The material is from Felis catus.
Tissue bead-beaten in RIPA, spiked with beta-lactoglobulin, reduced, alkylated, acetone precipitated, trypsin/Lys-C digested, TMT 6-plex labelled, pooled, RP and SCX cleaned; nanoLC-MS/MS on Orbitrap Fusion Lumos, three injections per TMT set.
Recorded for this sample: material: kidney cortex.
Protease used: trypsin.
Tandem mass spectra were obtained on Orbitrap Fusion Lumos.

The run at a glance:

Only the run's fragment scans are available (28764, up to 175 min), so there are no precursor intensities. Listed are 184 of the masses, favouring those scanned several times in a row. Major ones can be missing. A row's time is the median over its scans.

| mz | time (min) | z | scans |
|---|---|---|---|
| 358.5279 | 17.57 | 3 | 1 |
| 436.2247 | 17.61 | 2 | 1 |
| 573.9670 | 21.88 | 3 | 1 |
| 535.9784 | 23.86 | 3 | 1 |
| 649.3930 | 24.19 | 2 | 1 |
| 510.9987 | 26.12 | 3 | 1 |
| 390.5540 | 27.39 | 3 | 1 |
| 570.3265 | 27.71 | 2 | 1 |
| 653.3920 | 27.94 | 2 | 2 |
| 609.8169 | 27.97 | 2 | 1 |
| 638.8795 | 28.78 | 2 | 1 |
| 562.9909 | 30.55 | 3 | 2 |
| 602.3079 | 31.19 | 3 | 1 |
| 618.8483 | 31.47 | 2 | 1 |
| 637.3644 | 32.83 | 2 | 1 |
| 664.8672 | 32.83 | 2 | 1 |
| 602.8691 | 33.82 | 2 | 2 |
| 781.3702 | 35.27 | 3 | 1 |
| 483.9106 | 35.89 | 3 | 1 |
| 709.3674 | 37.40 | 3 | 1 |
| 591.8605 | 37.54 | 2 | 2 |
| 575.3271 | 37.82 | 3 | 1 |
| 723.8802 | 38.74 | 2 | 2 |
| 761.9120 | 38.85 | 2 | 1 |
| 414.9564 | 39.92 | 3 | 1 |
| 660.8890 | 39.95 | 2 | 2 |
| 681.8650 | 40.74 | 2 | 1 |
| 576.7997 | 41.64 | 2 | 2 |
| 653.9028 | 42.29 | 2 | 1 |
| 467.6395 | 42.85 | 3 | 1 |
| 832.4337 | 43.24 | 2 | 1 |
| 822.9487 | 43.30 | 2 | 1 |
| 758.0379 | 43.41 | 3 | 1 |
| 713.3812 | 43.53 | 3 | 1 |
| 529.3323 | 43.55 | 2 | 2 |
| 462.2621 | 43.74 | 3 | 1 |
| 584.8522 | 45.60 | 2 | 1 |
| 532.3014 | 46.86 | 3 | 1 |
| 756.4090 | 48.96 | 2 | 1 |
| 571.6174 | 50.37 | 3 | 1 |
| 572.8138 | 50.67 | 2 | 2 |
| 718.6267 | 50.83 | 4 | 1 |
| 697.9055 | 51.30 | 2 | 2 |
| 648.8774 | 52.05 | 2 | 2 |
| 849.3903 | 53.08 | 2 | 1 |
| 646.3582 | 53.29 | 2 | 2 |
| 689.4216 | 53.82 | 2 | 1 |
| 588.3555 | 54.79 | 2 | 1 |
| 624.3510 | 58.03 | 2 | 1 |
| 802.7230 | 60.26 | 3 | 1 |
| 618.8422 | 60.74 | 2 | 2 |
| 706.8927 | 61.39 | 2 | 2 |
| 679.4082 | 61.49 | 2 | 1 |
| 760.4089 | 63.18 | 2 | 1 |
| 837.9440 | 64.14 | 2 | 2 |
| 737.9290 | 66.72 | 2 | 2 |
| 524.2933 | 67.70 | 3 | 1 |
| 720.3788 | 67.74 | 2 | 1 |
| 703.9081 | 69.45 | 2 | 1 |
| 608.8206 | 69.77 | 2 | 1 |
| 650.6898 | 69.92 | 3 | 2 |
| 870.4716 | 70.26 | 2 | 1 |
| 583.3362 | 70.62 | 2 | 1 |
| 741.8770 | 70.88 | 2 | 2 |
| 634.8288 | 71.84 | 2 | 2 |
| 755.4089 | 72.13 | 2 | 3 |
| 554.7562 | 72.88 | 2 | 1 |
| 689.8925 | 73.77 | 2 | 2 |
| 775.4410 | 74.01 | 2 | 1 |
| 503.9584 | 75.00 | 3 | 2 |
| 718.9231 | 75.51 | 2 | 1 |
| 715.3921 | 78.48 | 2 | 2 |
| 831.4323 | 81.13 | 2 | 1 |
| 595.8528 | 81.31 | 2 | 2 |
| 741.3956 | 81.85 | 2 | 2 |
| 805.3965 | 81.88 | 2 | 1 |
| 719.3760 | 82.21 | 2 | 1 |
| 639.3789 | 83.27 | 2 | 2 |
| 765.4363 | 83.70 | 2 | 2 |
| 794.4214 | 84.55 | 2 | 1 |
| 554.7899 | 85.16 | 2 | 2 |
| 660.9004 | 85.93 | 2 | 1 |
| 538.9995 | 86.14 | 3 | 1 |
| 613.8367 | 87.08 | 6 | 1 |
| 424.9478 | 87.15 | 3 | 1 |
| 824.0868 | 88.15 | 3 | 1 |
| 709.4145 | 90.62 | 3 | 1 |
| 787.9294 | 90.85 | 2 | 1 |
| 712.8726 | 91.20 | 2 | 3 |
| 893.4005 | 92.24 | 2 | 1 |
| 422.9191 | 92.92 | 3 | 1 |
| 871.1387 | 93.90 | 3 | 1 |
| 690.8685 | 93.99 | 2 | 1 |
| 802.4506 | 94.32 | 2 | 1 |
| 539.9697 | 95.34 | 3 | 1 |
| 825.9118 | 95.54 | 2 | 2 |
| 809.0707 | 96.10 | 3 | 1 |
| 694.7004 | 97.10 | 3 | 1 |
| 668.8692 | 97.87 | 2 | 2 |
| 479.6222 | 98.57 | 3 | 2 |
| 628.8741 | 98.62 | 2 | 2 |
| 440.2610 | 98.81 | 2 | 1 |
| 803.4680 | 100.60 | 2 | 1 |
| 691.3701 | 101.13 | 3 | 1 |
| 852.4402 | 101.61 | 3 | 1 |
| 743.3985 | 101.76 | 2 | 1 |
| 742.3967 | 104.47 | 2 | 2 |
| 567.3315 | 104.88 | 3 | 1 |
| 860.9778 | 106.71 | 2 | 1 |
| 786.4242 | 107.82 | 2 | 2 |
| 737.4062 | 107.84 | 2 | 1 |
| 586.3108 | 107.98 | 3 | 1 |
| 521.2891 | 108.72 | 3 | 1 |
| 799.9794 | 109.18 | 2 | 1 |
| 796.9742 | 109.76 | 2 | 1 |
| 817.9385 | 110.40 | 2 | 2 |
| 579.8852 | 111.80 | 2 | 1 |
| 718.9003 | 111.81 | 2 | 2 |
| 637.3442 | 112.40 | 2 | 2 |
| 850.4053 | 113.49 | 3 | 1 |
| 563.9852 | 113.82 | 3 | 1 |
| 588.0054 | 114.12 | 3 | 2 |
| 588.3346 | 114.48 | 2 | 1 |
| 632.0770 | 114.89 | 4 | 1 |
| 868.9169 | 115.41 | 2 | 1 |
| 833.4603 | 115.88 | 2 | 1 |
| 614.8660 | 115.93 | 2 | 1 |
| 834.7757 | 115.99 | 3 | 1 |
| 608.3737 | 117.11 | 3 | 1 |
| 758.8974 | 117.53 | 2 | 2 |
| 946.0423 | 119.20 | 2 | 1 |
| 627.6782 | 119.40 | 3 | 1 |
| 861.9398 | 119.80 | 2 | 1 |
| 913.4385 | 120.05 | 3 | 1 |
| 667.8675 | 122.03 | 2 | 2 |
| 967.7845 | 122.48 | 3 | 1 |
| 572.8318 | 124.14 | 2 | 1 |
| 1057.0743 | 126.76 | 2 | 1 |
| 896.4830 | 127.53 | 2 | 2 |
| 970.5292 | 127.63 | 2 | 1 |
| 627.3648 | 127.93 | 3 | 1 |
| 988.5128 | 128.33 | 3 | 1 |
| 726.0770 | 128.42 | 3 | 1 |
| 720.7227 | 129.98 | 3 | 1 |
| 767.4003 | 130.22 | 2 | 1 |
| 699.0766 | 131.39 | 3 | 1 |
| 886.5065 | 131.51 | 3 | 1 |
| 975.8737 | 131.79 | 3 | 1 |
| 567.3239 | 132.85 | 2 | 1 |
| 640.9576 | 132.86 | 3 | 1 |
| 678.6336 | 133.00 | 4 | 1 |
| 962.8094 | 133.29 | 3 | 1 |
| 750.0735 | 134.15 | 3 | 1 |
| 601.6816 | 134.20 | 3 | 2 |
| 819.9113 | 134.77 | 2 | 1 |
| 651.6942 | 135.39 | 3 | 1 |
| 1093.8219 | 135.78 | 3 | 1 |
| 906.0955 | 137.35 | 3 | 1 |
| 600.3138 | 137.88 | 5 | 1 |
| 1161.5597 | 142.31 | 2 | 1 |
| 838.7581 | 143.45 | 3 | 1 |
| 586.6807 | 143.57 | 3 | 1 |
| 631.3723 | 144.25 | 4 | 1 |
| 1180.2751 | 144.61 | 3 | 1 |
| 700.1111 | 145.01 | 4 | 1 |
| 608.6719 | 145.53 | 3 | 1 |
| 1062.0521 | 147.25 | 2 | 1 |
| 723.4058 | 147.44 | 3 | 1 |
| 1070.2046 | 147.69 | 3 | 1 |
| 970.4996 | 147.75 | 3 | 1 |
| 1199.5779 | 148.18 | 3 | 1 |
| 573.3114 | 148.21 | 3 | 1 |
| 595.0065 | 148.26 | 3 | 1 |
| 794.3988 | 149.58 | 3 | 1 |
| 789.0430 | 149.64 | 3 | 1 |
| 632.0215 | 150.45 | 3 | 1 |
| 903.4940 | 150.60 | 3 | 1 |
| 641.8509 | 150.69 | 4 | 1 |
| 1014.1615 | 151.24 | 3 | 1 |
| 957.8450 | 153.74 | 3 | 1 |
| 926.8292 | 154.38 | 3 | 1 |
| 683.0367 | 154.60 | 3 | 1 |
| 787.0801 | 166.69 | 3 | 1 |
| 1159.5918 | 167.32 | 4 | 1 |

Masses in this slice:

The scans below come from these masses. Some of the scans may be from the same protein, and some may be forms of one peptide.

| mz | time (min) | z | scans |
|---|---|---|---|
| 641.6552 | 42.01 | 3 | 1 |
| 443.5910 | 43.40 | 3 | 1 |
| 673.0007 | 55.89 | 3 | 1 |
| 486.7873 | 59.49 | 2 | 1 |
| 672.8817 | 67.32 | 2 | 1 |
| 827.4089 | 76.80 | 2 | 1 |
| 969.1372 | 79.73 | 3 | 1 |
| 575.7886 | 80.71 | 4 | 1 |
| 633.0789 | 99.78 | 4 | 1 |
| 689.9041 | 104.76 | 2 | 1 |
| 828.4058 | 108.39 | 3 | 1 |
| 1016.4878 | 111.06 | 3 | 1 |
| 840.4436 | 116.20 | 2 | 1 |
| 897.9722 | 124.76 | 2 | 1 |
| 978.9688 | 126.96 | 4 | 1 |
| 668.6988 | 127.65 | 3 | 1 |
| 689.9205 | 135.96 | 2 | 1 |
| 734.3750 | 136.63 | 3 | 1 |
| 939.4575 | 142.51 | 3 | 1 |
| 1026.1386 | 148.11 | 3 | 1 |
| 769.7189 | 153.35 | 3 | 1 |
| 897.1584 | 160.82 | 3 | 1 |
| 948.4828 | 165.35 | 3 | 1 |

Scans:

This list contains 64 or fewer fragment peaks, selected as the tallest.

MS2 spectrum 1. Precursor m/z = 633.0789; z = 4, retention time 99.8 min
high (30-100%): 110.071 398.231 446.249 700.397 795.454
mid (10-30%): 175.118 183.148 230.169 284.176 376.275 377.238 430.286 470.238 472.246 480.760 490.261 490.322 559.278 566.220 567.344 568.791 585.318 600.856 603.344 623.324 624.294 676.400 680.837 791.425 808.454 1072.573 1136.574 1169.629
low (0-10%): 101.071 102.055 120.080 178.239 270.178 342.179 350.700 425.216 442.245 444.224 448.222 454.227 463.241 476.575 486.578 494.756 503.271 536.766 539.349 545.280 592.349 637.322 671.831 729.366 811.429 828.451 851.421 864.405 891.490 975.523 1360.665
Putative peptide: (tmt)-SLHLDPEDHSPPFQPISVER
Assignment confidence: very high, 99%
Peak assignments: y6+ at 700.397 | b5++ at 398.231 | b5+ at 795.454 | imm(H) at 110.071 | y10++ at 585.318 | y4+ at 490.261 | y4-H2O+ at 472.246 | b2+ at 430.286 | b3++ at 284.176 | b3+ at 567.344 | b8++ at 568.791 | y9+ at 1072.573 | y1+ at 175.118 | y10+ at 1169.629 | b8+ at 1136.574 | b10++ at 680.837 | cleaved tag at 230.169 | y5+ at 603.344 | int. PEDHS at 566.220 | int. PPFQ at 470.238 | b11+++ at 486.578 | imm(Q) at 101.071 | y7+ at 828.451 | b10-H2O++ at 671.831 | y8+ at 975.523 | b9++ at 637.322 | b9+++ at 425.216 | int. PPF at 342.179 | b10+ at 1360.665 | imm(F) at 120.080 | b11++ at 729.366 | y7-NH3+ at 811.429 | a3+ at 539.349 | imm(E) at 102.055 | y6++ at 350.700 | b13++ at 851.421 | b10+++ at 454.227

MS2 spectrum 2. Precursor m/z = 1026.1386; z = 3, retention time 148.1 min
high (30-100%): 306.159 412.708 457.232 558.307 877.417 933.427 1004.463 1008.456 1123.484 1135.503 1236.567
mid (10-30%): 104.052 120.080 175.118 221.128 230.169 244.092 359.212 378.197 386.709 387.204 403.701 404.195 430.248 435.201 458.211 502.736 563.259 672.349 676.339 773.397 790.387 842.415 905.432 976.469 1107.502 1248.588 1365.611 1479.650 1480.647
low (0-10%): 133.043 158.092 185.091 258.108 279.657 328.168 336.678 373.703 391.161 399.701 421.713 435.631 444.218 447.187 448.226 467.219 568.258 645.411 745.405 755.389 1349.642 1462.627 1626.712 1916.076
Putative peptide: (tmt)-EAQNTC(cam)AMLTTFNEIDMSNIQEMR
Assignment confidence: very high, 99%
Peak assignments: b7+ at 1004.463 | b8+ at 1135.503 | y8+ at 1008.456 | y9+ at 1123.484 | y7+ at 877.417 | b3+ at 558.307 | b6+ at 933.427 | y2+ at 306.159 | y10+ at 1236.567 | b4+ at 672.349 | b5+ at 773.397 | b9+ at 1248.588 | y1+ at 175.118 | y6+ at 790.387 | imm(M) at 104.052 | y12+ isotope at 1480.647 | y4+ at 563.259 | y12+ at 1479.650 | y3+ at 435.201 | y11+ at 1365.611 | imm(F) at 120.080 | b1+ at 359.212 | b2+ at 430.248 | a6+ at 905.432 | cleaved tag at 230.169 | a8+ at 1107.502 | a7+ at 976.469 | y5+ at 676.339 | int. NE at 244.092 | y13+ at 1626.712 | a5+ at 745.405 | b10+ at 1349.642 | y12-NH3+ at 1462.627 | int. IDMS at 447.187 | y1-NH3+ at 158.092 | b5-H2O+ at 755.389 | int. FNE at 391.161 | imm(C(cam)) at 133.043 | int. QE at 258.108

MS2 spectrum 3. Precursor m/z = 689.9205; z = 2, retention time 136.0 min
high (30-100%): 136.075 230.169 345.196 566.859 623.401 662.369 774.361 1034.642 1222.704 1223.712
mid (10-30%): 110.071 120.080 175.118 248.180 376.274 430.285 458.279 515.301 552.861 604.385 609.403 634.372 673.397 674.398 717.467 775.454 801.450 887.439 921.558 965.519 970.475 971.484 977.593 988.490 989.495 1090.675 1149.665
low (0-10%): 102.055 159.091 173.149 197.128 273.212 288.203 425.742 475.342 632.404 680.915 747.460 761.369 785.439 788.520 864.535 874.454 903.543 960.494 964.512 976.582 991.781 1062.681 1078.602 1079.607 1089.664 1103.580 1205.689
Putative peptide: (tmt)-DIGFIK(tmt)LD
Assignment confidence: very high, 99%
Peak assignments: cleaved tag at 230.169 | b6++ at 566.859 | b1+ at 345.196 | b7++ at 623.401 | b4+ at 662.369 | y7+ at 1034.642 | y3+ at 604.385 | y6+ at 921.558 | b5+ at 775.454 | imm(F) at 120.080 | b3+ at 515.301 | b2+ at 458.279 | y4+ at 717.467 | a2+ at 430.285 | a4+ at 634.372 | precursor-H2O++ at 680.915 | a5+ at 747.460 | y5+ at 864.535 | y6-H2O+ at 903.543

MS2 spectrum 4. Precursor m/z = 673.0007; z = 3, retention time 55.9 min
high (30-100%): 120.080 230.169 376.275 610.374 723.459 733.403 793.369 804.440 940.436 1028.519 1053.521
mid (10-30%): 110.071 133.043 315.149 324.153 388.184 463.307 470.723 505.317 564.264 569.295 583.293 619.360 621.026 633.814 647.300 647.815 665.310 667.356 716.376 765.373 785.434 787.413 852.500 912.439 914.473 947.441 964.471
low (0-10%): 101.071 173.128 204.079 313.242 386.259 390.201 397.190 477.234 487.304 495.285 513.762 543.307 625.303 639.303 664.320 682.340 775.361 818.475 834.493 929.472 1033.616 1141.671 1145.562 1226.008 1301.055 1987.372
Putative peptide: (tmt)-C(cam)SSTQFLC(cam)ANNEK(tmt)
Assignment confidence: very high, 99%
Peak assignments: b5+ at 793.369 | b6+ at 940.436 | imm(F) at 120.080 | y1+ at 376.275 | cleaved tag at 230.169 | b7+ at 1053.521 | y4+ at 733.403 | y5+ at 804.440 | y3+ at 619.360 | y2+ at 505.317 | y6+ at 964.471 | b4+ at 665.310 | b3+ at 564.264 | imm(C(cam)) at 133.043 | y6-NH3+ at 947.441 | a6+ at 912.439 | y4-NH3+ at 716.376 | y5-NH3+ at 787.413 | b4-H2O+ at 647.300 | a5+ at 765.373 | imm(Q) at 101.071 | b1+ at 390.201 | b5-H2O+ at 775.361 | b2+ at 477.234 | y2-H2O+ at 487.304

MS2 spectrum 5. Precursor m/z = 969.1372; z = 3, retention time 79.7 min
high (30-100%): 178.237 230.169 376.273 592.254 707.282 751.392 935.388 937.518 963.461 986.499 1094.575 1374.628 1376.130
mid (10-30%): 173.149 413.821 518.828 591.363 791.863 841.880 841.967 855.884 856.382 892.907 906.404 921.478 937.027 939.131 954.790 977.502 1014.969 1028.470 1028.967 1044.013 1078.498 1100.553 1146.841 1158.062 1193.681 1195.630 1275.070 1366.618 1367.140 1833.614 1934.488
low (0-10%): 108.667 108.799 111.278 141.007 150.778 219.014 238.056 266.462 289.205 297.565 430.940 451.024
Putative peptide: (tmt)-SC(cam)DDIDEC(cam)K(tmt)ETPFVC(cam)SQK(tmt)
Assignment confidence: very high, 99%
Peak assignments: cleaved tag at 230.169 | y7+ at 1094.575 | b4+ at 707.282 | b6+ at 935.388 | precursor-NH3+++ at 963.461 | b3+ at 592.254 | y1+ at 376.273 | y4+ at 751.392 | b13++ isotope at 1028.967 | y3+ at 591.363 | b11++ at 906.404 | b10++ isotope at 856.382 | b13++ at 1028.470 | y8+ at 1195.630 | b10++ at 855.884 | y11++ at 921.478 | y12-NH3++ at 977.502 | a1+ at 289.205

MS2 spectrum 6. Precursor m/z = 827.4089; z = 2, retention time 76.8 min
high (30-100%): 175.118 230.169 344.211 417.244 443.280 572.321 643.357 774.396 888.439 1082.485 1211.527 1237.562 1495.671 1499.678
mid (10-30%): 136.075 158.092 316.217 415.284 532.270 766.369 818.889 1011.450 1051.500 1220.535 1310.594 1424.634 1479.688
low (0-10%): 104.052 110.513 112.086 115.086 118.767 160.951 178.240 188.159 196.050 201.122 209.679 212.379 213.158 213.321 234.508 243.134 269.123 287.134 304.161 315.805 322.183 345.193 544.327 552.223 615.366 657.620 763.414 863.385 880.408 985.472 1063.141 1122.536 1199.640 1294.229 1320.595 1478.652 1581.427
Putative peptide: (tmt)-NVEAMNYADIER
Assignment confidence: very high, 99%
Peak assignments: y3+ at 417.244 | y1+ at 175.118 | b1+ at 344.211 | b9+ at 1237.562 | b3+ at 572.321 | b4+ at 643.357 | cleaved tag at 230.169 | b6+ at 888.439 | y9+ at 1082.485 | y10+ at 1211.527 | b2+ at 443.280 | b5+ at 774.396 | a2+ at 415.284 | y11+ at 1310.594 | precursor-NH3++ at 818.889 | b7+ at 1051.500 | y8+ at 1011.450 | imm(Y) at 136.075 | a1+ at 316.217 | y4+ at 532.270 | y6+ at 766.369 | b9-NH3+ at 1220.535 | b11+ at 1479.688 | y1-NH3+ at 158.092 | y2+ at 304.161 | b8+ at 1122.536 | a3+ at 544.327 | int. IE at 243.134 | y2-NH3+ at 287.134 | y7-NH3+ at 863.385 | y7+ at 880.408 | imm(R-NH3) at 112.086 | a4+ at 615.366 | imm(M) at 104.052

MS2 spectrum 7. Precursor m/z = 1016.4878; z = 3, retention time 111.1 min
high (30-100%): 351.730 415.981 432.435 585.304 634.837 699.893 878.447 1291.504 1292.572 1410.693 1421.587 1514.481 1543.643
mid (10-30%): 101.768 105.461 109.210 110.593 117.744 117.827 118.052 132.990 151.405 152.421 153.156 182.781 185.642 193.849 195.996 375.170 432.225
Putative peptide: (tmt)-K(tmt)N(deam)GSYC(cam)VLQMDPSYSPDENEVR
Assignment confidence: low, 60%
Competing matches: other (low, 40%)
Peak assignments: b2++ at 351.730 | b6++ at 585.304 | b7++ at 634.837 | y11+ at 1292.572 | b11++ at 878.447

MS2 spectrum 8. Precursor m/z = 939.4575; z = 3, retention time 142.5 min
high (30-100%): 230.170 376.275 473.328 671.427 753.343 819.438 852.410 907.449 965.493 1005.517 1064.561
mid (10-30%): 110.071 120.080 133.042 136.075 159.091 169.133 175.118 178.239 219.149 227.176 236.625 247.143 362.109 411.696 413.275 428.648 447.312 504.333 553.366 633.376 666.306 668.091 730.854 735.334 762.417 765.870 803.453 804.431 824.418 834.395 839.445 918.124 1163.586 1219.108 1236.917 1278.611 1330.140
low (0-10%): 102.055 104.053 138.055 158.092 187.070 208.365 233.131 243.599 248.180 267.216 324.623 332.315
Putative peptide: (tmt)-FC(cam)ESVIVC(cam)NSLDGTWGEEQK(tmt)
Assignment confidence: very high, 99%
Peak assignments: b6+ at 965.493 | cleaved tag at 230.170 | y5+ at 819.438 | b5+ at 852.410 | y1+ at 376.275 | b7+ at 1064.561 | y6+ at 1005.517 | b4+ at 753.343 | imm(F) at 120.080 | y2+ at 504.333 | a5+ at 824.418 | y3+ at 633.376 | y8+ at 1163.586 | y9+ at 1278.611 | b3+ at 666.306 | imm(W) at 159.091 | b4-H2O+ at 735.334 | imm(C(cam)) at 133.042 | y4+ at 762.417 | b5-H2O+ at 834.395 | int. C(cam)NS at 362.109 | int. GE at 187.070 | imm(E) at 102.055

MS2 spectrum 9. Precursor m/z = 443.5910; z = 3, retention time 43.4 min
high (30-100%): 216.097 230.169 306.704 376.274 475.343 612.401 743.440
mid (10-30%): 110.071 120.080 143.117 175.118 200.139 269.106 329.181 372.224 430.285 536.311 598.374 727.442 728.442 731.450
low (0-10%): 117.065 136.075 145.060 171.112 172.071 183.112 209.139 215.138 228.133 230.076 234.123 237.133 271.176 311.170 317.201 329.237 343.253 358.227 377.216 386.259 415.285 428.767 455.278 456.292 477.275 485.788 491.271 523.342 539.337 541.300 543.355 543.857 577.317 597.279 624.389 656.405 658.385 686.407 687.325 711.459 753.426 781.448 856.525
Putative peptide: SGITNIMHVK(tmt)
Assignment confidence: very high, 99%
Peak assignments: y1+ at 376.274 | y2+ at 475.343 | y3+ at 612.401 | int. TN at 216.097 | y3++ at 306.704 | y4+ at 743.440 | cleaved tag at 230.169 | imm(H) at 110.071 | int. ITN at 329.181 | int. NI-CO at 200.139 | y7++ at 536.311 | y4++ at 372.224 | int. MH at 269.106 | int. GI-CO at 143.117 | b2+ at 145.060 | a2+ at 117.065 | y6++ at 485.788 | y5++ at 428.767 | int. HV-CO at 209.139 | int. NI at 228.133 | int. IT at 215.138 | int. ITN-H2O at 311.170 | y5+ at 856.525 | y6-NH3++ at 477.275 | int. HV at 237.133 | int. GI at 171.112

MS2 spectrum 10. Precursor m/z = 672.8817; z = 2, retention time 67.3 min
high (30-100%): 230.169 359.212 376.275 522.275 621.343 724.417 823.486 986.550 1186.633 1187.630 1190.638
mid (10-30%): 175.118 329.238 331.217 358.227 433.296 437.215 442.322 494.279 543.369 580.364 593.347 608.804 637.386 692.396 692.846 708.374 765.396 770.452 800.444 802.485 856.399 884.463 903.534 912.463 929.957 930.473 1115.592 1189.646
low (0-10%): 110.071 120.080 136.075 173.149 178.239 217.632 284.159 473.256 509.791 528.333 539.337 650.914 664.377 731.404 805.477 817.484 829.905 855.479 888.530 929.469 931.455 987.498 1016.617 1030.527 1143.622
Putative peptide: (tmt)-EYVSGFGK(tmt)
Assignment confidence: very high, 99%
Peak assignments: cleaved tag at 230.169 | y5+ at 724.417 | b1+ at 359.212 | b2+ at 522.275 | y7+ at 986.550 | y6+ at 823.486 | y1+ at 376.275 | b3+ at 621.343 | y4+ at 637.386 | y2+ at 433.296 | a1+ at 331.217 | b5+ at 765.396 | a2+ at 494.279 | b6+ at 912.463 | b4+ at 708.374 | y3+ at 580.364 | a3+ at 593.347 | a6+ at 884.463 | imm(F) at 120.080 | imm(Y) at 136.075 | y6-H2O+ at 805.477
Likely also present: (tmt)-AGDREDITEPAIC(cam)ALR/3 at m/z 672.68, with y1+ at 175.118 | b2+ at 358.227 | b3+ at 473.256 | y7+ at 800.444 | y9+ at 1030.527 | y10+ at 1143.622

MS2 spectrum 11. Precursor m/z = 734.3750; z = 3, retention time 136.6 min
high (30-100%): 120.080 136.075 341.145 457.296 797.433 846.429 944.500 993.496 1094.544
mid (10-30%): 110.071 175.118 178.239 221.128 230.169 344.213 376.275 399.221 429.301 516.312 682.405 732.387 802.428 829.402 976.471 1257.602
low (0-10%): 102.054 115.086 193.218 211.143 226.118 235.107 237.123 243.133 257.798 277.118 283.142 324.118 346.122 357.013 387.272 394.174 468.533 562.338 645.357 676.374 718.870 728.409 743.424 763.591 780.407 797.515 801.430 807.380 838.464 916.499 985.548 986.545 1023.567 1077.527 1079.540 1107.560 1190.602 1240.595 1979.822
Putative peptide: (tmt)-NIPQDFYTFNSEEIVR
Assignment confidence: very high, 99%
Peak assignments: b2+ at 457.296 | b5+ at 797.433 | imm(F) at 120.080 | imm(Y) at 136.075 | y7+ at 846.429 | y9+ at 1094.544 | y8+ at 993.496 | b6+ at 944.500 | int. PQD at 341.145 | y6+ at 732.387 | b1+ at 344.213 | cleaved tag at 230.169 | a2+ at 429.301 | y1+ at 175.118 | y10+ at 1257.602 | b4+ at 682.405 | y7-NH3+ at 829.402 | y8-NH3+ at 976.471 | y4+ at 516.312 | y9-NH3+ at 1077.527 | int. PQ at 226.118 | y5+ at 645.357 | b5-NH3+ at 780.407 | b8-H2O+ at 1190.602 | int. SEE at 346.122 | b7+ at 1107.560 | y3+ at 387.272 | int. EI at 243.133 | int. IP at 211.143 | imm(E) at 102.054

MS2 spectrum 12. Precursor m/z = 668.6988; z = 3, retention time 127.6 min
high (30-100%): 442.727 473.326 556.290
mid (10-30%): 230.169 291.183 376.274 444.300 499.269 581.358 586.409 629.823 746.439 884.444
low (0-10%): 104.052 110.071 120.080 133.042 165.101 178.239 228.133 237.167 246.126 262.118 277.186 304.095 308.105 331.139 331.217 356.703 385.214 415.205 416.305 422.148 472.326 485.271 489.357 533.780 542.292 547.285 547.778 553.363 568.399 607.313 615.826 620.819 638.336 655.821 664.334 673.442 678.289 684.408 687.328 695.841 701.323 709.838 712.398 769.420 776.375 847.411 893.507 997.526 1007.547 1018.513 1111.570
Putative peptide: (tmt)-TIHMGDLNFC(cam)LPK(tmt)
Assignment confidence: very high, 99%
Peak assignments: y2+ at 473.326 | b6++ at 442.727 | b8++ at 556.290 | b3+ at 581.358 | y1+ at 376.274 | b3++ at 291.183 | b9++ at 629.823 | b2+ at 444.300 | y4+ at 746.439 | y3+ at 586.409 | cleaved tag at 230.169 | b7++ at 499.269 | b6+ at 884.444 | y5+ at 893.507 | b5++ at 385.214 | y2++ at 237.167 | b8+ at 1111.570 | b4+ at 712.398 | imm(H) at 110.071 | imm(F) at 120.080 | b4++ at 356.703 | a3+ at 553.363 | b1+ at 331.217 | y6+ at 1007.547 | b8-NH3++ at 547.778 | imm(M) at 104.052 | int. MGD at 304.095 | imm(C(cam)) at 133.042 | b7+ at 997.526 | b5+ at 769.420 | y9-NH3++ at 638.336 | b8-H2O++ at 547.285 | a2+ at 416.305 | y3-H2O+ at 568.399 | int. FC(cam) at 308.105 | b10-NH3++ at 701.323 | int. NFC(cam) at 422.148 | b10++ at 709.838 | b9-H2O++ at 620.819 | int. LN at 228.133 | int. NF at 262.118 | a4+ at 684.408

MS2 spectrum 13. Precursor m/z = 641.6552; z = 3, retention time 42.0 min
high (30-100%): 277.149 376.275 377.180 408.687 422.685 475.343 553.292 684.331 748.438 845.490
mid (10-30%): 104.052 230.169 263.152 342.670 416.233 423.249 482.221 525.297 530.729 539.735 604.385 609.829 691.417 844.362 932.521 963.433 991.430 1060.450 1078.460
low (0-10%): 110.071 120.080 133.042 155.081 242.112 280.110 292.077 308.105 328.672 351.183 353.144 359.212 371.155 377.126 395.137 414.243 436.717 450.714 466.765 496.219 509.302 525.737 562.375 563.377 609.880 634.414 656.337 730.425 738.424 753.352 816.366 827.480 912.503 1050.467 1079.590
Putative peptide: (tmt)-EGHMC(cam)FSPGSEVK(tmt)
Assignment confidence: very high, 99%
Peak assignments: y6+ at 845.490 | b3+ at 553.292 | b5++ at 422.685 | y1+ at 376.275 | y5+ at 748.438 | y2+ at 475.343 | b4+ at 684.331 | b3++ at 277.149 | b7-H2O++ at 530.729 | y4+ at 691.417 | y6++ at 423.249 | y7+ at 932.521 | b4++ at 342.670 | cleaved tag at 230.169 | a3+ at 525.297 | y3+ at 604.385 | b5+ at 844.362 | b7+ at 1078.460 | b7++ at 539.735 | imm(M) at 104.052 | a6+ at 963.433 | b7-H2O+ at 1060.450 | b6+ at 991.430 | b2+ at 416.233 | imm(C(cam)) at 133.042 | a7+ at 1050.467 | b6++ at 496.219 | a4+ at 656.337 | int. SPG at 242.112 | int. PGSE at 371.155 | y8+ at 1079.590 | a5+ at 816.366 | int. PG at 155.081 | int. C(cam)FS at 395.137 | int. C(cam)F at 308.105 | imm(F) at 120.080 | int. C(cam)F-CO at 280.110 | int. C(cam)FS-H2O at 377.126 | b1+ at 359.212 | int. MC(cam) at 292.077 | y6-H2O++ at 414.243 | imm(H) at 110.071 | y6-H2O+ at 827.480 | y7++ at 466.765 | y5-H2O+ at 730.425

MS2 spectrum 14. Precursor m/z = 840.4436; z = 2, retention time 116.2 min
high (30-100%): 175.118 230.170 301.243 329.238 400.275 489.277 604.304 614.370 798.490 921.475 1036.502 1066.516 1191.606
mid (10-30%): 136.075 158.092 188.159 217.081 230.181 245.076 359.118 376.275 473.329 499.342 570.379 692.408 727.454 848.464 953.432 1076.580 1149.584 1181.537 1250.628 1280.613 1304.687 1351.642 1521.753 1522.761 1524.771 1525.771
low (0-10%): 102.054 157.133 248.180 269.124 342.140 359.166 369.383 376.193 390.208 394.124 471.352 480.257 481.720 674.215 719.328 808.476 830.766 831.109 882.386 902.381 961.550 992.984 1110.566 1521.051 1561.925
Putative peptide: (tmt)-VAVDLAYDDISNR
Assignment confidence: very high, 99%
Peak assignments: cleaved tag at 230.170 | y4+ at 489.277 | b4+ at 614.370 | b1+ at 329.238 | y5+ at 604.304 | b2+ at 400.275 | a1+ at 301.243 | b9+ at 1191.606 | y9+ at 1066.516 | y1+ at 175.118 | b6+ at 798.490 | b5+ at 727.454 | y12+ at 1351.642 | b3+ at 499.342 | b8+ at 1076.580 | imm(Y) at 136.075 | y10+ at 1181.537 | y8+ at 953.432 | y11+ at 1280.613 | y1-NH3+ at 158.092 | b10+ at 1304.687 | y6+ at 719.328 | y3-NH3+ at 359.166 | y7+ at 882.386 | int. YDD at 394.124 | y3+ at 376.193 | a3+ at 471.352 | b7+ at 961.550

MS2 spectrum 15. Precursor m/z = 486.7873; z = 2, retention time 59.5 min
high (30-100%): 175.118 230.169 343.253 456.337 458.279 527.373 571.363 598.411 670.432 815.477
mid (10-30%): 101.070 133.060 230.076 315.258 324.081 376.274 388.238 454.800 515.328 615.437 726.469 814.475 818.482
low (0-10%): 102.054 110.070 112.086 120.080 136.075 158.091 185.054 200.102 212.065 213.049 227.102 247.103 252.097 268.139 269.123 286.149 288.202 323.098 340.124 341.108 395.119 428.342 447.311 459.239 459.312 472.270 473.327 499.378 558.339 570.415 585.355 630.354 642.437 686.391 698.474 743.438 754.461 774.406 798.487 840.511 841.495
Putative peptide: (tmt)-LLAAQNN
Assignment confidence: very high, 98%
Peak assignments: b3+ at 527.373 | b4+ at 598.411 | b2+ at 456.337 | cleaved tag at 230.169 | b1+ at 343.253 | b5+ at 726.469 | y1+ at 133.060 | y2-NH3+ at 230.076 | imm(Q) at 101.070 | a1+ at 315.258 | a5+ at 698.474 | y2+ at 247.103 | a4+ at 570.415 | b6+ at 840.511 | a3+ at 499.378 | a2+ at 428.342

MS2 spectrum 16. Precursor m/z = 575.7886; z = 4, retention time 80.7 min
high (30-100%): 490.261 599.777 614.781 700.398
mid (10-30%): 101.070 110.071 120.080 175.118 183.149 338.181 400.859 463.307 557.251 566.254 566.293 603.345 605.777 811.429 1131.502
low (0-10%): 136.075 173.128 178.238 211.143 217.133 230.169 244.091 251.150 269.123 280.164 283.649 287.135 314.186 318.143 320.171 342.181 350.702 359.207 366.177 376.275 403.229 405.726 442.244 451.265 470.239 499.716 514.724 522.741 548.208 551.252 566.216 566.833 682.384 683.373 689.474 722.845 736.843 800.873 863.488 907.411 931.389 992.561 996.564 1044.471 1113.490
Compared with scan 1, the neutral mass is about 229.16 Da lighter. The peaks in common include that scan's y1+, y4+, y5+, y6+ and y6++. Shifted by that mass, divided by the ion's charge: that scan's b3+ to 338.181, b5+ to 566.293, b5++ to 283.649, b8+ to 907.411, b9++ to 522.741.
Putative peptide: SLHLDPEDHSPPFQPISVER
Assignment confidence: very high, 99%
Peak assignments: y6+ at 700.398 | y4+ at 490.261 | b11++ at 614.781 | b3+ at 338.181 | b5+ at 566.293 | y1+ at 175.118 | imm(F) at 120.080 | y5+ at 603.345 | int. PI-CO at 183.149 | imm(Q) at 101.070 | imm(H) at 110.071 | b10++ at 566.254 | y7-NH3+ at 811.429 | b11-H2O++ at 605.777 | b10+ at 1131.502 | b10-H2O++ at 557.251 | int. PPFQ at 470.239 | y6++ at 350.702 | b13++ at 736.843 | int. PPF at 342.181 | b4+ at 451.265 | int. HLD at 366.177 | b8+ at 907.411 | b9+ at 1044.471 | b9++ at 522.741 | b10-H2O+ at 1113.490 | int. LH at 251.150 | y2-NH3+ at 287.135 | b3-H2O+ at 320.171 | a2+ at 173.128 | y6-NH3+ at 683.373 | int. PI at 211.143 | y3+ at 403.229 | b5++ at 283.649 | b4-H2O++ at 217.133 | int. PEDHS at 566.216 | y7-H2O++ at 405.726 | y6-H2O+ at 682.384 | b14++ at 800.873

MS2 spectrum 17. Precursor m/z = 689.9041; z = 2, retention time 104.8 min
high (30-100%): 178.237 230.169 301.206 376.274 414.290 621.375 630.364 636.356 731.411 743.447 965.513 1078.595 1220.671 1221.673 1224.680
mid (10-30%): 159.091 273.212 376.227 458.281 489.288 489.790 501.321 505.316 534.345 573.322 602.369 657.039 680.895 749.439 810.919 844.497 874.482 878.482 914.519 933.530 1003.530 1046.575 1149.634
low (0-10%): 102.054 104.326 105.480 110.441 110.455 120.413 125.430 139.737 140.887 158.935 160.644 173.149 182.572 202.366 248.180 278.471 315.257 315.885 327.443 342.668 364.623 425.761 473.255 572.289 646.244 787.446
Putative peptide: (tmt)-ALSEIMEK(tmt)
Assignment confidence: very high, 99%
Peak assignments: cleaved tag at 230.169 | y1+ at 376.274 | y6+ at 965.513 | b4+ at 630.364 | b1+ at 301.206 | y3+ at 636.356 | b2+ at 414.290 | y7+ at 1078.595 | b5+ at 743.447 | a4+ at 602.369 | y4+ at 749.439 | y2+ at 505.316 | b6+ at 874.482 | a1+ at 273.212 | b7+ at 1003.530 | b3+ at 501.321 | y5+ at 878.482 | precursor-H2O++ at 680.895 | imm(E) at 102.054

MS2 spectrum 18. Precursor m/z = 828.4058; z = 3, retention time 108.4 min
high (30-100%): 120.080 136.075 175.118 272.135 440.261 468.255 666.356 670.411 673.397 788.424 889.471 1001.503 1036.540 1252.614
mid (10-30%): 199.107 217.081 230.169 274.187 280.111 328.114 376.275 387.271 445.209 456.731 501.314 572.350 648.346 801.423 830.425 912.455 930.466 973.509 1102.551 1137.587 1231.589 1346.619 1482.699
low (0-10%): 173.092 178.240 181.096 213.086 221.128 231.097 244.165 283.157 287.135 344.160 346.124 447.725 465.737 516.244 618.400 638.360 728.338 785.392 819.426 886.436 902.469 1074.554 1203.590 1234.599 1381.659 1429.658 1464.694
Putative peptide: RDPVPTYTATEDTFTDTANLVR
Assignment confidence: very high, 99%
Peak assignments: y8+ at 889.471 | b4+ at 468.255 | y6+ at 673.397 | y7+ at 788.424 | y9+ at 1036.540 | imm(Y) at 136.075 | imm(F) at 120.080 | a4+ at 440.261 | b6+ at 666.356 | y11+ at 1252.614 | b9+ at 1001.503 | y1+ at 175.118 | b2+ at 272.135 | a9+ at 973.509 | y10+ at 1137.587 | b8-H2O+ at 912.455 | b8+ at 930.466 | y4+ at 501.314 | b6-H2O+ at 648.346 | y2+ at 274.187 | b12+ at 1346.619 | y13+ at 1482.699 | b8-H2O++ at 456.731 | y5+ at 572.350 | int. DT at 217.081 | int. TED-H2O at 328.114 | b11+ at 1231.589 | int. PT at 199.107 | b10+ at 1102.551 | y3+ at 387.271 | a8+ at 902.469 | y13-H2O+ at 1464.694 | y12+ at 1381.659 | a6+ at 638.360 | int. TED at 346.124 | a10+ at 1074.554 | int. TAN at 287.135 | y11-H2O+ at 1234.599 | b8++ at 465.737 | a11+ at 1203.590 | int. DP at 213.086 | int. TA at 173.092 | b5++ at 283.157 | int. TE at 231.097 | b13-H2O+ at 1429.658 | int. PT-H2O at 181.096

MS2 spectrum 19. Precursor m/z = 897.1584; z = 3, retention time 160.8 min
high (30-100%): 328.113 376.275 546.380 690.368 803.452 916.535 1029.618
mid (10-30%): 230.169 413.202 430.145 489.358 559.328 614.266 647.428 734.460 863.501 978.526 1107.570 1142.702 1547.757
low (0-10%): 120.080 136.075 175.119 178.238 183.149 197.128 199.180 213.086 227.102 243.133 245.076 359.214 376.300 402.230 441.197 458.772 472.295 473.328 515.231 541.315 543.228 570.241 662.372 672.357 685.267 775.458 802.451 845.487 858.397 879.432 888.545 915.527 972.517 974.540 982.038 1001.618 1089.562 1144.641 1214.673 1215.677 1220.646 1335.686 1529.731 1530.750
Putative peptide: (tmt)-ELSMIILLPDDIEDESTGLK(tmt)
Assignment confidence: very high, 99%
Peak assignments: b5+ at 803.452 | b6+ at 916.535 | b7+ at 1029.618 | b4+ at 690.368 | y1+ at 376.275 | int. PDD at 328.113 | y3+ at 546.380 | y5+ at 734.460 | y8+ at 1107.570 | y12+ at 1547.757 | b8+ at 1142.702 | y4+ at 647.428 | y7+ at 978.526 | cleaved tag at 230.169 | b3+ at 559.328 | y2+ at 489.358 | y6+ at 863.501 | int. LPDD at 441.197 | int. PDDIED at 685.267 | int. PD at 213.086 | int. PDDIE at 570.241 | a5+ at 775.458 | y9+ at 1220.646 | b4-H2O+ at 672.357 | a4+ at 662.372 | y8-H2O+ at 1089.562 | b1+ at 359.214 | a7+ at 1001.618 | y10+ at 1335.686 | int. IE at 243.133 | y6-H2O+ at 845.487 | a6+ at 888.545 | int. ED at 245.076 | b2+ at 472.295 | b3-H2O+ at 541.315

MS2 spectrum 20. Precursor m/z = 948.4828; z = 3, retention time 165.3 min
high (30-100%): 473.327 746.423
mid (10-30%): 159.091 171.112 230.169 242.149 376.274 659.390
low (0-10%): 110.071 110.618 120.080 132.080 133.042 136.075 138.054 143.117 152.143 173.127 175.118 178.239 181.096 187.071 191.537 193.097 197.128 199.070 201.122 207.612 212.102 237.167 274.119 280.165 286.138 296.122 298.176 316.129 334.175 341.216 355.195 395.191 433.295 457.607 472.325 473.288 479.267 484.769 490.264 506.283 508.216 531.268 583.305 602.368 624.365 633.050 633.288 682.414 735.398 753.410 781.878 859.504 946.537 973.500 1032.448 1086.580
Putative peptide: GIAVDPTVGYLFFSDWESLSGEPK(tmt)
Assignment confidence: very high, 99%
Peak assignments: y2+ at 473.327 | y5+ at 746.423 | y4+ at 659.390 | y1+ at 376.274 | imm(W) at 159.091 | cleaved tag at 230.169 | b3+ at 242.149 | b2+ at 171.112 | imm(F) at 120.080 | y7+ at 946.537 | imm(Y) at 136.075 | b11+ at 1086.580 | y2++ at 237.167 | y6+ at 859.504 | a2+ at 143.117 | int. AVD at 286.138 | int. GYL at 334.175 | int. TV at 201.122 | b8+ at 753.410 | y3+ at 602.368 | b8-H2O+ at 735.398 | int. PTV-H2O at 280.165 | b10+ at 973.500 | int. PTVG at 355.195 | int. PTV at 298.176 | int. WE at 316.129 | b4+ at 341.216 | int. GE at 187.071 | int. TV-CO at 173.127

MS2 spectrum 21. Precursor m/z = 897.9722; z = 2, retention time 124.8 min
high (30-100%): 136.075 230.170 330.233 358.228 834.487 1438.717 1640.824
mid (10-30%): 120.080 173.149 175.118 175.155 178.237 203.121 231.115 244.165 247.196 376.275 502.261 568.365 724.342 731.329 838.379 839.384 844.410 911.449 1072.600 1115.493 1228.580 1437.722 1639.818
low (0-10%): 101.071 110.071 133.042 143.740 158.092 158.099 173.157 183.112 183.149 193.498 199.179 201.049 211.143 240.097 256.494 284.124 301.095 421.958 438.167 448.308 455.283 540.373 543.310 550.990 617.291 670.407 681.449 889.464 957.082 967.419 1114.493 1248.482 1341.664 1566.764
Putative peptide: (tmt)-QPIIFENPMYASR
Assignment confidence: very high, 99%
Peak assignments: cleaved tag at 230.170 | b1+ at 358.228 | a1+ at 330.233 | imm(Y) at 136.075 | y6+ at 724.342 | imm(F) at 120.080 | y12+ at 1437.722 | y7+ isotope at 839.384 | y7+ at 838.379 | b3+ at 568.365 | y1+ at 175.118 | y9+ isotope at 1115.493 | precursor-NH3++ at 889.464 | y8+ at 967.419 | y9+ at 1114.493 | b2+ at 455.283 | a3+ at 540.373 | b4+ at 681.449 | y1-NH3+ at 158.092 | imm(Q) at 101.071

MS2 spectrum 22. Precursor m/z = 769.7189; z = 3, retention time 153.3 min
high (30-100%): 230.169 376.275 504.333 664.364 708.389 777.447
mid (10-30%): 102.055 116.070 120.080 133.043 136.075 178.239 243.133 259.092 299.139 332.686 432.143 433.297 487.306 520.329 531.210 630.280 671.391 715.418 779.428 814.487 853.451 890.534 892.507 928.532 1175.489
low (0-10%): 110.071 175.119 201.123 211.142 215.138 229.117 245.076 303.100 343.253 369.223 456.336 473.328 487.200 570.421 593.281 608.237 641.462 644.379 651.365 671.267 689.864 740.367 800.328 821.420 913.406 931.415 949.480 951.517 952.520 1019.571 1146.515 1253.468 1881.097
Putative peptide: YYGGTEFIDELEILC(cam)QK(tmt)
Assignment confidence: very high, 99%
Peak assignments: y3+ at 664.364 | y1+ at 376.275 | y2+ at 504.333 | y4+ at 777.447 | cleaved tag at 230.169 | imm(Y) at 136.075 | imm(F) at 120.080 | y2-NH3+ at 487.306 | a2+ at 299.139 | y5+ at 890.534 | int. EL at 243.133 | imm(E) at 102.055 | b10+ at 1175.489 | imm(C(cam)) at 133.043 | y3++ at 332.686 | int. DE at 245.076 | b6+ at 671.267 | int. EL-CO at 215.138 | b8-H2O+ at 913.406 | b8+ at 931.415 | y6+ at 1019.571 | int. ID-CO at 201.123 | b7-H2O+ at 800.328 | int. ID at 229.117 | int. DELE at 487.200

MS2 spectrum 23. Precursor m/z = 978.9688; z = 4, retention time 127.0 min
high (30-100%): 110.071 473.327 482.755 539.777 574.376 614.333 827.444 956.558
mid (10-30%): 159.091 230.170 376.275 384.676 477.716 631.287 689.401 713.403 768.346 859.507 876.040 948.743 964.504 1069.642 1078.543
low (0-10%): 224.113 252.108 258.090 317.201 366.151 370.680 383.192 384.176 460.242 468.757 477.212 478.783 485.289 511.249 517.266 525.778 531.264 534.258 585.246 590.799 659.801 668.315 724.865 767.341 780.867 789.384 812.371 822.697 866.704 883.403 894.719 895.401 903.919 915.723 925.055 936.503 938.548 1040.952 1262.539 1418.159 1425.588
Putative peptide: (tmt)-SPAEVNHNPC(cam)LENN(deam)GGC(cam)THFC(cam)FALPGLDTPK(tmt)
Assignment confidence: high, 85%
Competing matches: (tmt)-SPAEVNHNPC(cam)LEN(deam)NGGC(cam)THFC(cam)FALPGLDTPK(tmt) (very low, 10%)
Positional isomers that this scan does not fully resolve.
Peak assignments (best match): y7+ at 956.558 | y2+ at 473.327 | b8++ at 539.777 | b6+ at 827.444 | imm(H) at 110.071 | b7++ at 482.755 | y3+ at 574.376 | b4+ at 614.333 | b8+ at 1078.543 | b5+ at 713.403 | y1+ at 376.275 | b7+ at 964.504 | b21+++ at 876.040 | y4+ at 689.401 | y8+ at 1069.642 | cleaved tag at 230.170 | b23+++ at 948.743 | y6+ at 859.507 | b1+ at 317.201 | b8-NH3++ at 531.264 | b10++ at 668.315 | y7-H2O+ at 938.548 | b10-NH3++ at 659.801 | b22+++ at 925.055 | b17++ at 1040.952 | int. PC(cam) at 258.090 | b12++ at 789.384 | int. NHN at 366.151 | b14-NH3++ at 895.401 | y7++ at 478.783 | int. PGLD at 383.192 | b11++ at 724.865 | b20+++ at 822.697 | a7+ at 936.503 | int. PAEVN at 511.249 | b12-NH3++ at 780.867 | int. NH at 252.108 | int. NH-CO at 224.113 | y23++ at 1418.159 | b14++ at 903.919 | b3+ at 485.289

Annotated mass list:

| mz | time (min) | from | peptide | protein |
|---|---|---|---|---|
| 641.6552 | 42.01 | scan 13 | (tmt)-EGHMC(cam)FSPGSEVK(tmt) | LGALS2 |
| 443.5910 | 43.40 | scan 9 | SGITNIMHVK(tmt) | LRP2 |
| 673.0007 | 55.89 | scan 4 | (tmt)-C(cam)SSTQFLC(cam)ANNEK(tmt) | LRP2 |
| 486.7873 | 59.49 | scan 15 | (tmt)-LLAAQNN | ENOSF1 |
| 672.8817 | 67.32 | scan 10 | (tmt)-EYVSGFGK(tmt) | ENPP3 |
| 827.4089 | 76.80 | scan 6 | (tmt)-NVEAMNYADIER | DLST |
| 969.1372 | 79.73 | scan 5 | (tmt)-SC(cam)DDIDEC(cam)K(tmt)ETPFVC(cam)SQK(tmt) | LRP2 |
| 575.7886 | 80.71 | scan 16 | SLHLDPEDHSPPFQPISVER | LRP2 |
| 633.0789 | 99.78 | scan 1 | (tmt)-SLHLDPEDHSPPFQPISVER | LRP2 |
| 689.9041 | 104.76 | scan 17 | (tmt)-ALSEIMEK(tmt) | AK1 |
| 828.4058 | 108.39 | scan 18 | RDPVPTYTATEDTFTDTANLVR | LRP2 |
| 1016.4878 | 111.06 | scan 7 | (tmt)-K(tmt)N(deam)GSYC(cam)VLQMDPSYSPDENEVR (uncertain) | ATIC, if the peptide is right |
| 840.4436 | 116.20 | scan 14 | (tmt)-VAVDLAYDDISNR | LRP2 |
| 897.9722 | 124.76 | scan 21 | (tmt)-QPIIFENPMYASR | LRP2 |
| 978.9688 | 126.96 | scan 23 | (tmt)-SPAEVNHNPC(cam)LENN(deam)GGC(cam)THFC(cam)FALPGLDTPK(tmt) (site uncertain) | LRP2 |
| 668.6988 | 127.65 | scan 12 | (tmt)-TIHMGDLNFC(cam)LPK(tmt) | LRP2 |
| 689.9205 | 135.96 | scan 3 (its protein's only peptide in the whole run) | (tmt)-DIGFIK(tmt)LD | Uncharacterized protein (A0ABI7WS06) (rests on one peptide) |
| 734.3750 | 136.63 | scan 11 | (tmt)-NIPQDFYTFNSEEIVR | ENPP3 |
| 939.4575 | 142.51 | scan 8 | (tmt)-FC(cam)ESVIVC(cam)NSLDGTWGEEQK(tmt) | LGALS2 |
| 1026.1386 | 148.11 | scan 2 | (tmt)-EAQNTC(cam)AMLTTFNEIDMSNIQEMR | DLST |
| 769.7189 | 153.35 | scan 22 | YYGGTEFIDELEILC(cam)QK(tmt) | SHMT1 |
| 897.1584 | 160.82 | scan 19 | (tmt)-ELSMIILLPDDIEDESTGLK(tmt) | SERPINB1 |
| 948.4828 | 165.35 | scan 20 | GIAVDPTVGYLFFSDWESLSGEPK(tmt) | LRP2 |

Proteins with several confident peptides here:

- Scans 1, 4, 5, 9, 12, 14, 16, 18, 20, 21 and 23: 10 peptides of EGF-like domain-containing protein (LRP2, A0ABI8A380). These scans cover residues 512-535, 950-959, 2338-2368, 2401-2433, 3149-3166, 3499-3524, 4514-4526 and 4625-4646 of its 4651 residues.
- Scans 2 and 6: 2 peptides of Dihydrolipoyllysine-residue succinyltransferase component of 2-oxoglutarate dehydrogenase complex, mitochondrial (DLST, A0ABI8ACZ6). These scans cover residues 246-269 and 340-351 of its 459 residues.
- Scans 8 and 13: 2 peptides of Galectin (LGALS2, A0ABI7ZHP8). These scans cover residues 82-114 of its 162 residues.
- Scans 10 and 11: 2 peptides of Ectonucleotide pyrophosphatase/phosphodiesterase family member 3 (ENPP3, A0ABI7XG65). These scans cover residues 409-424 and 628-635 of its 874 residues.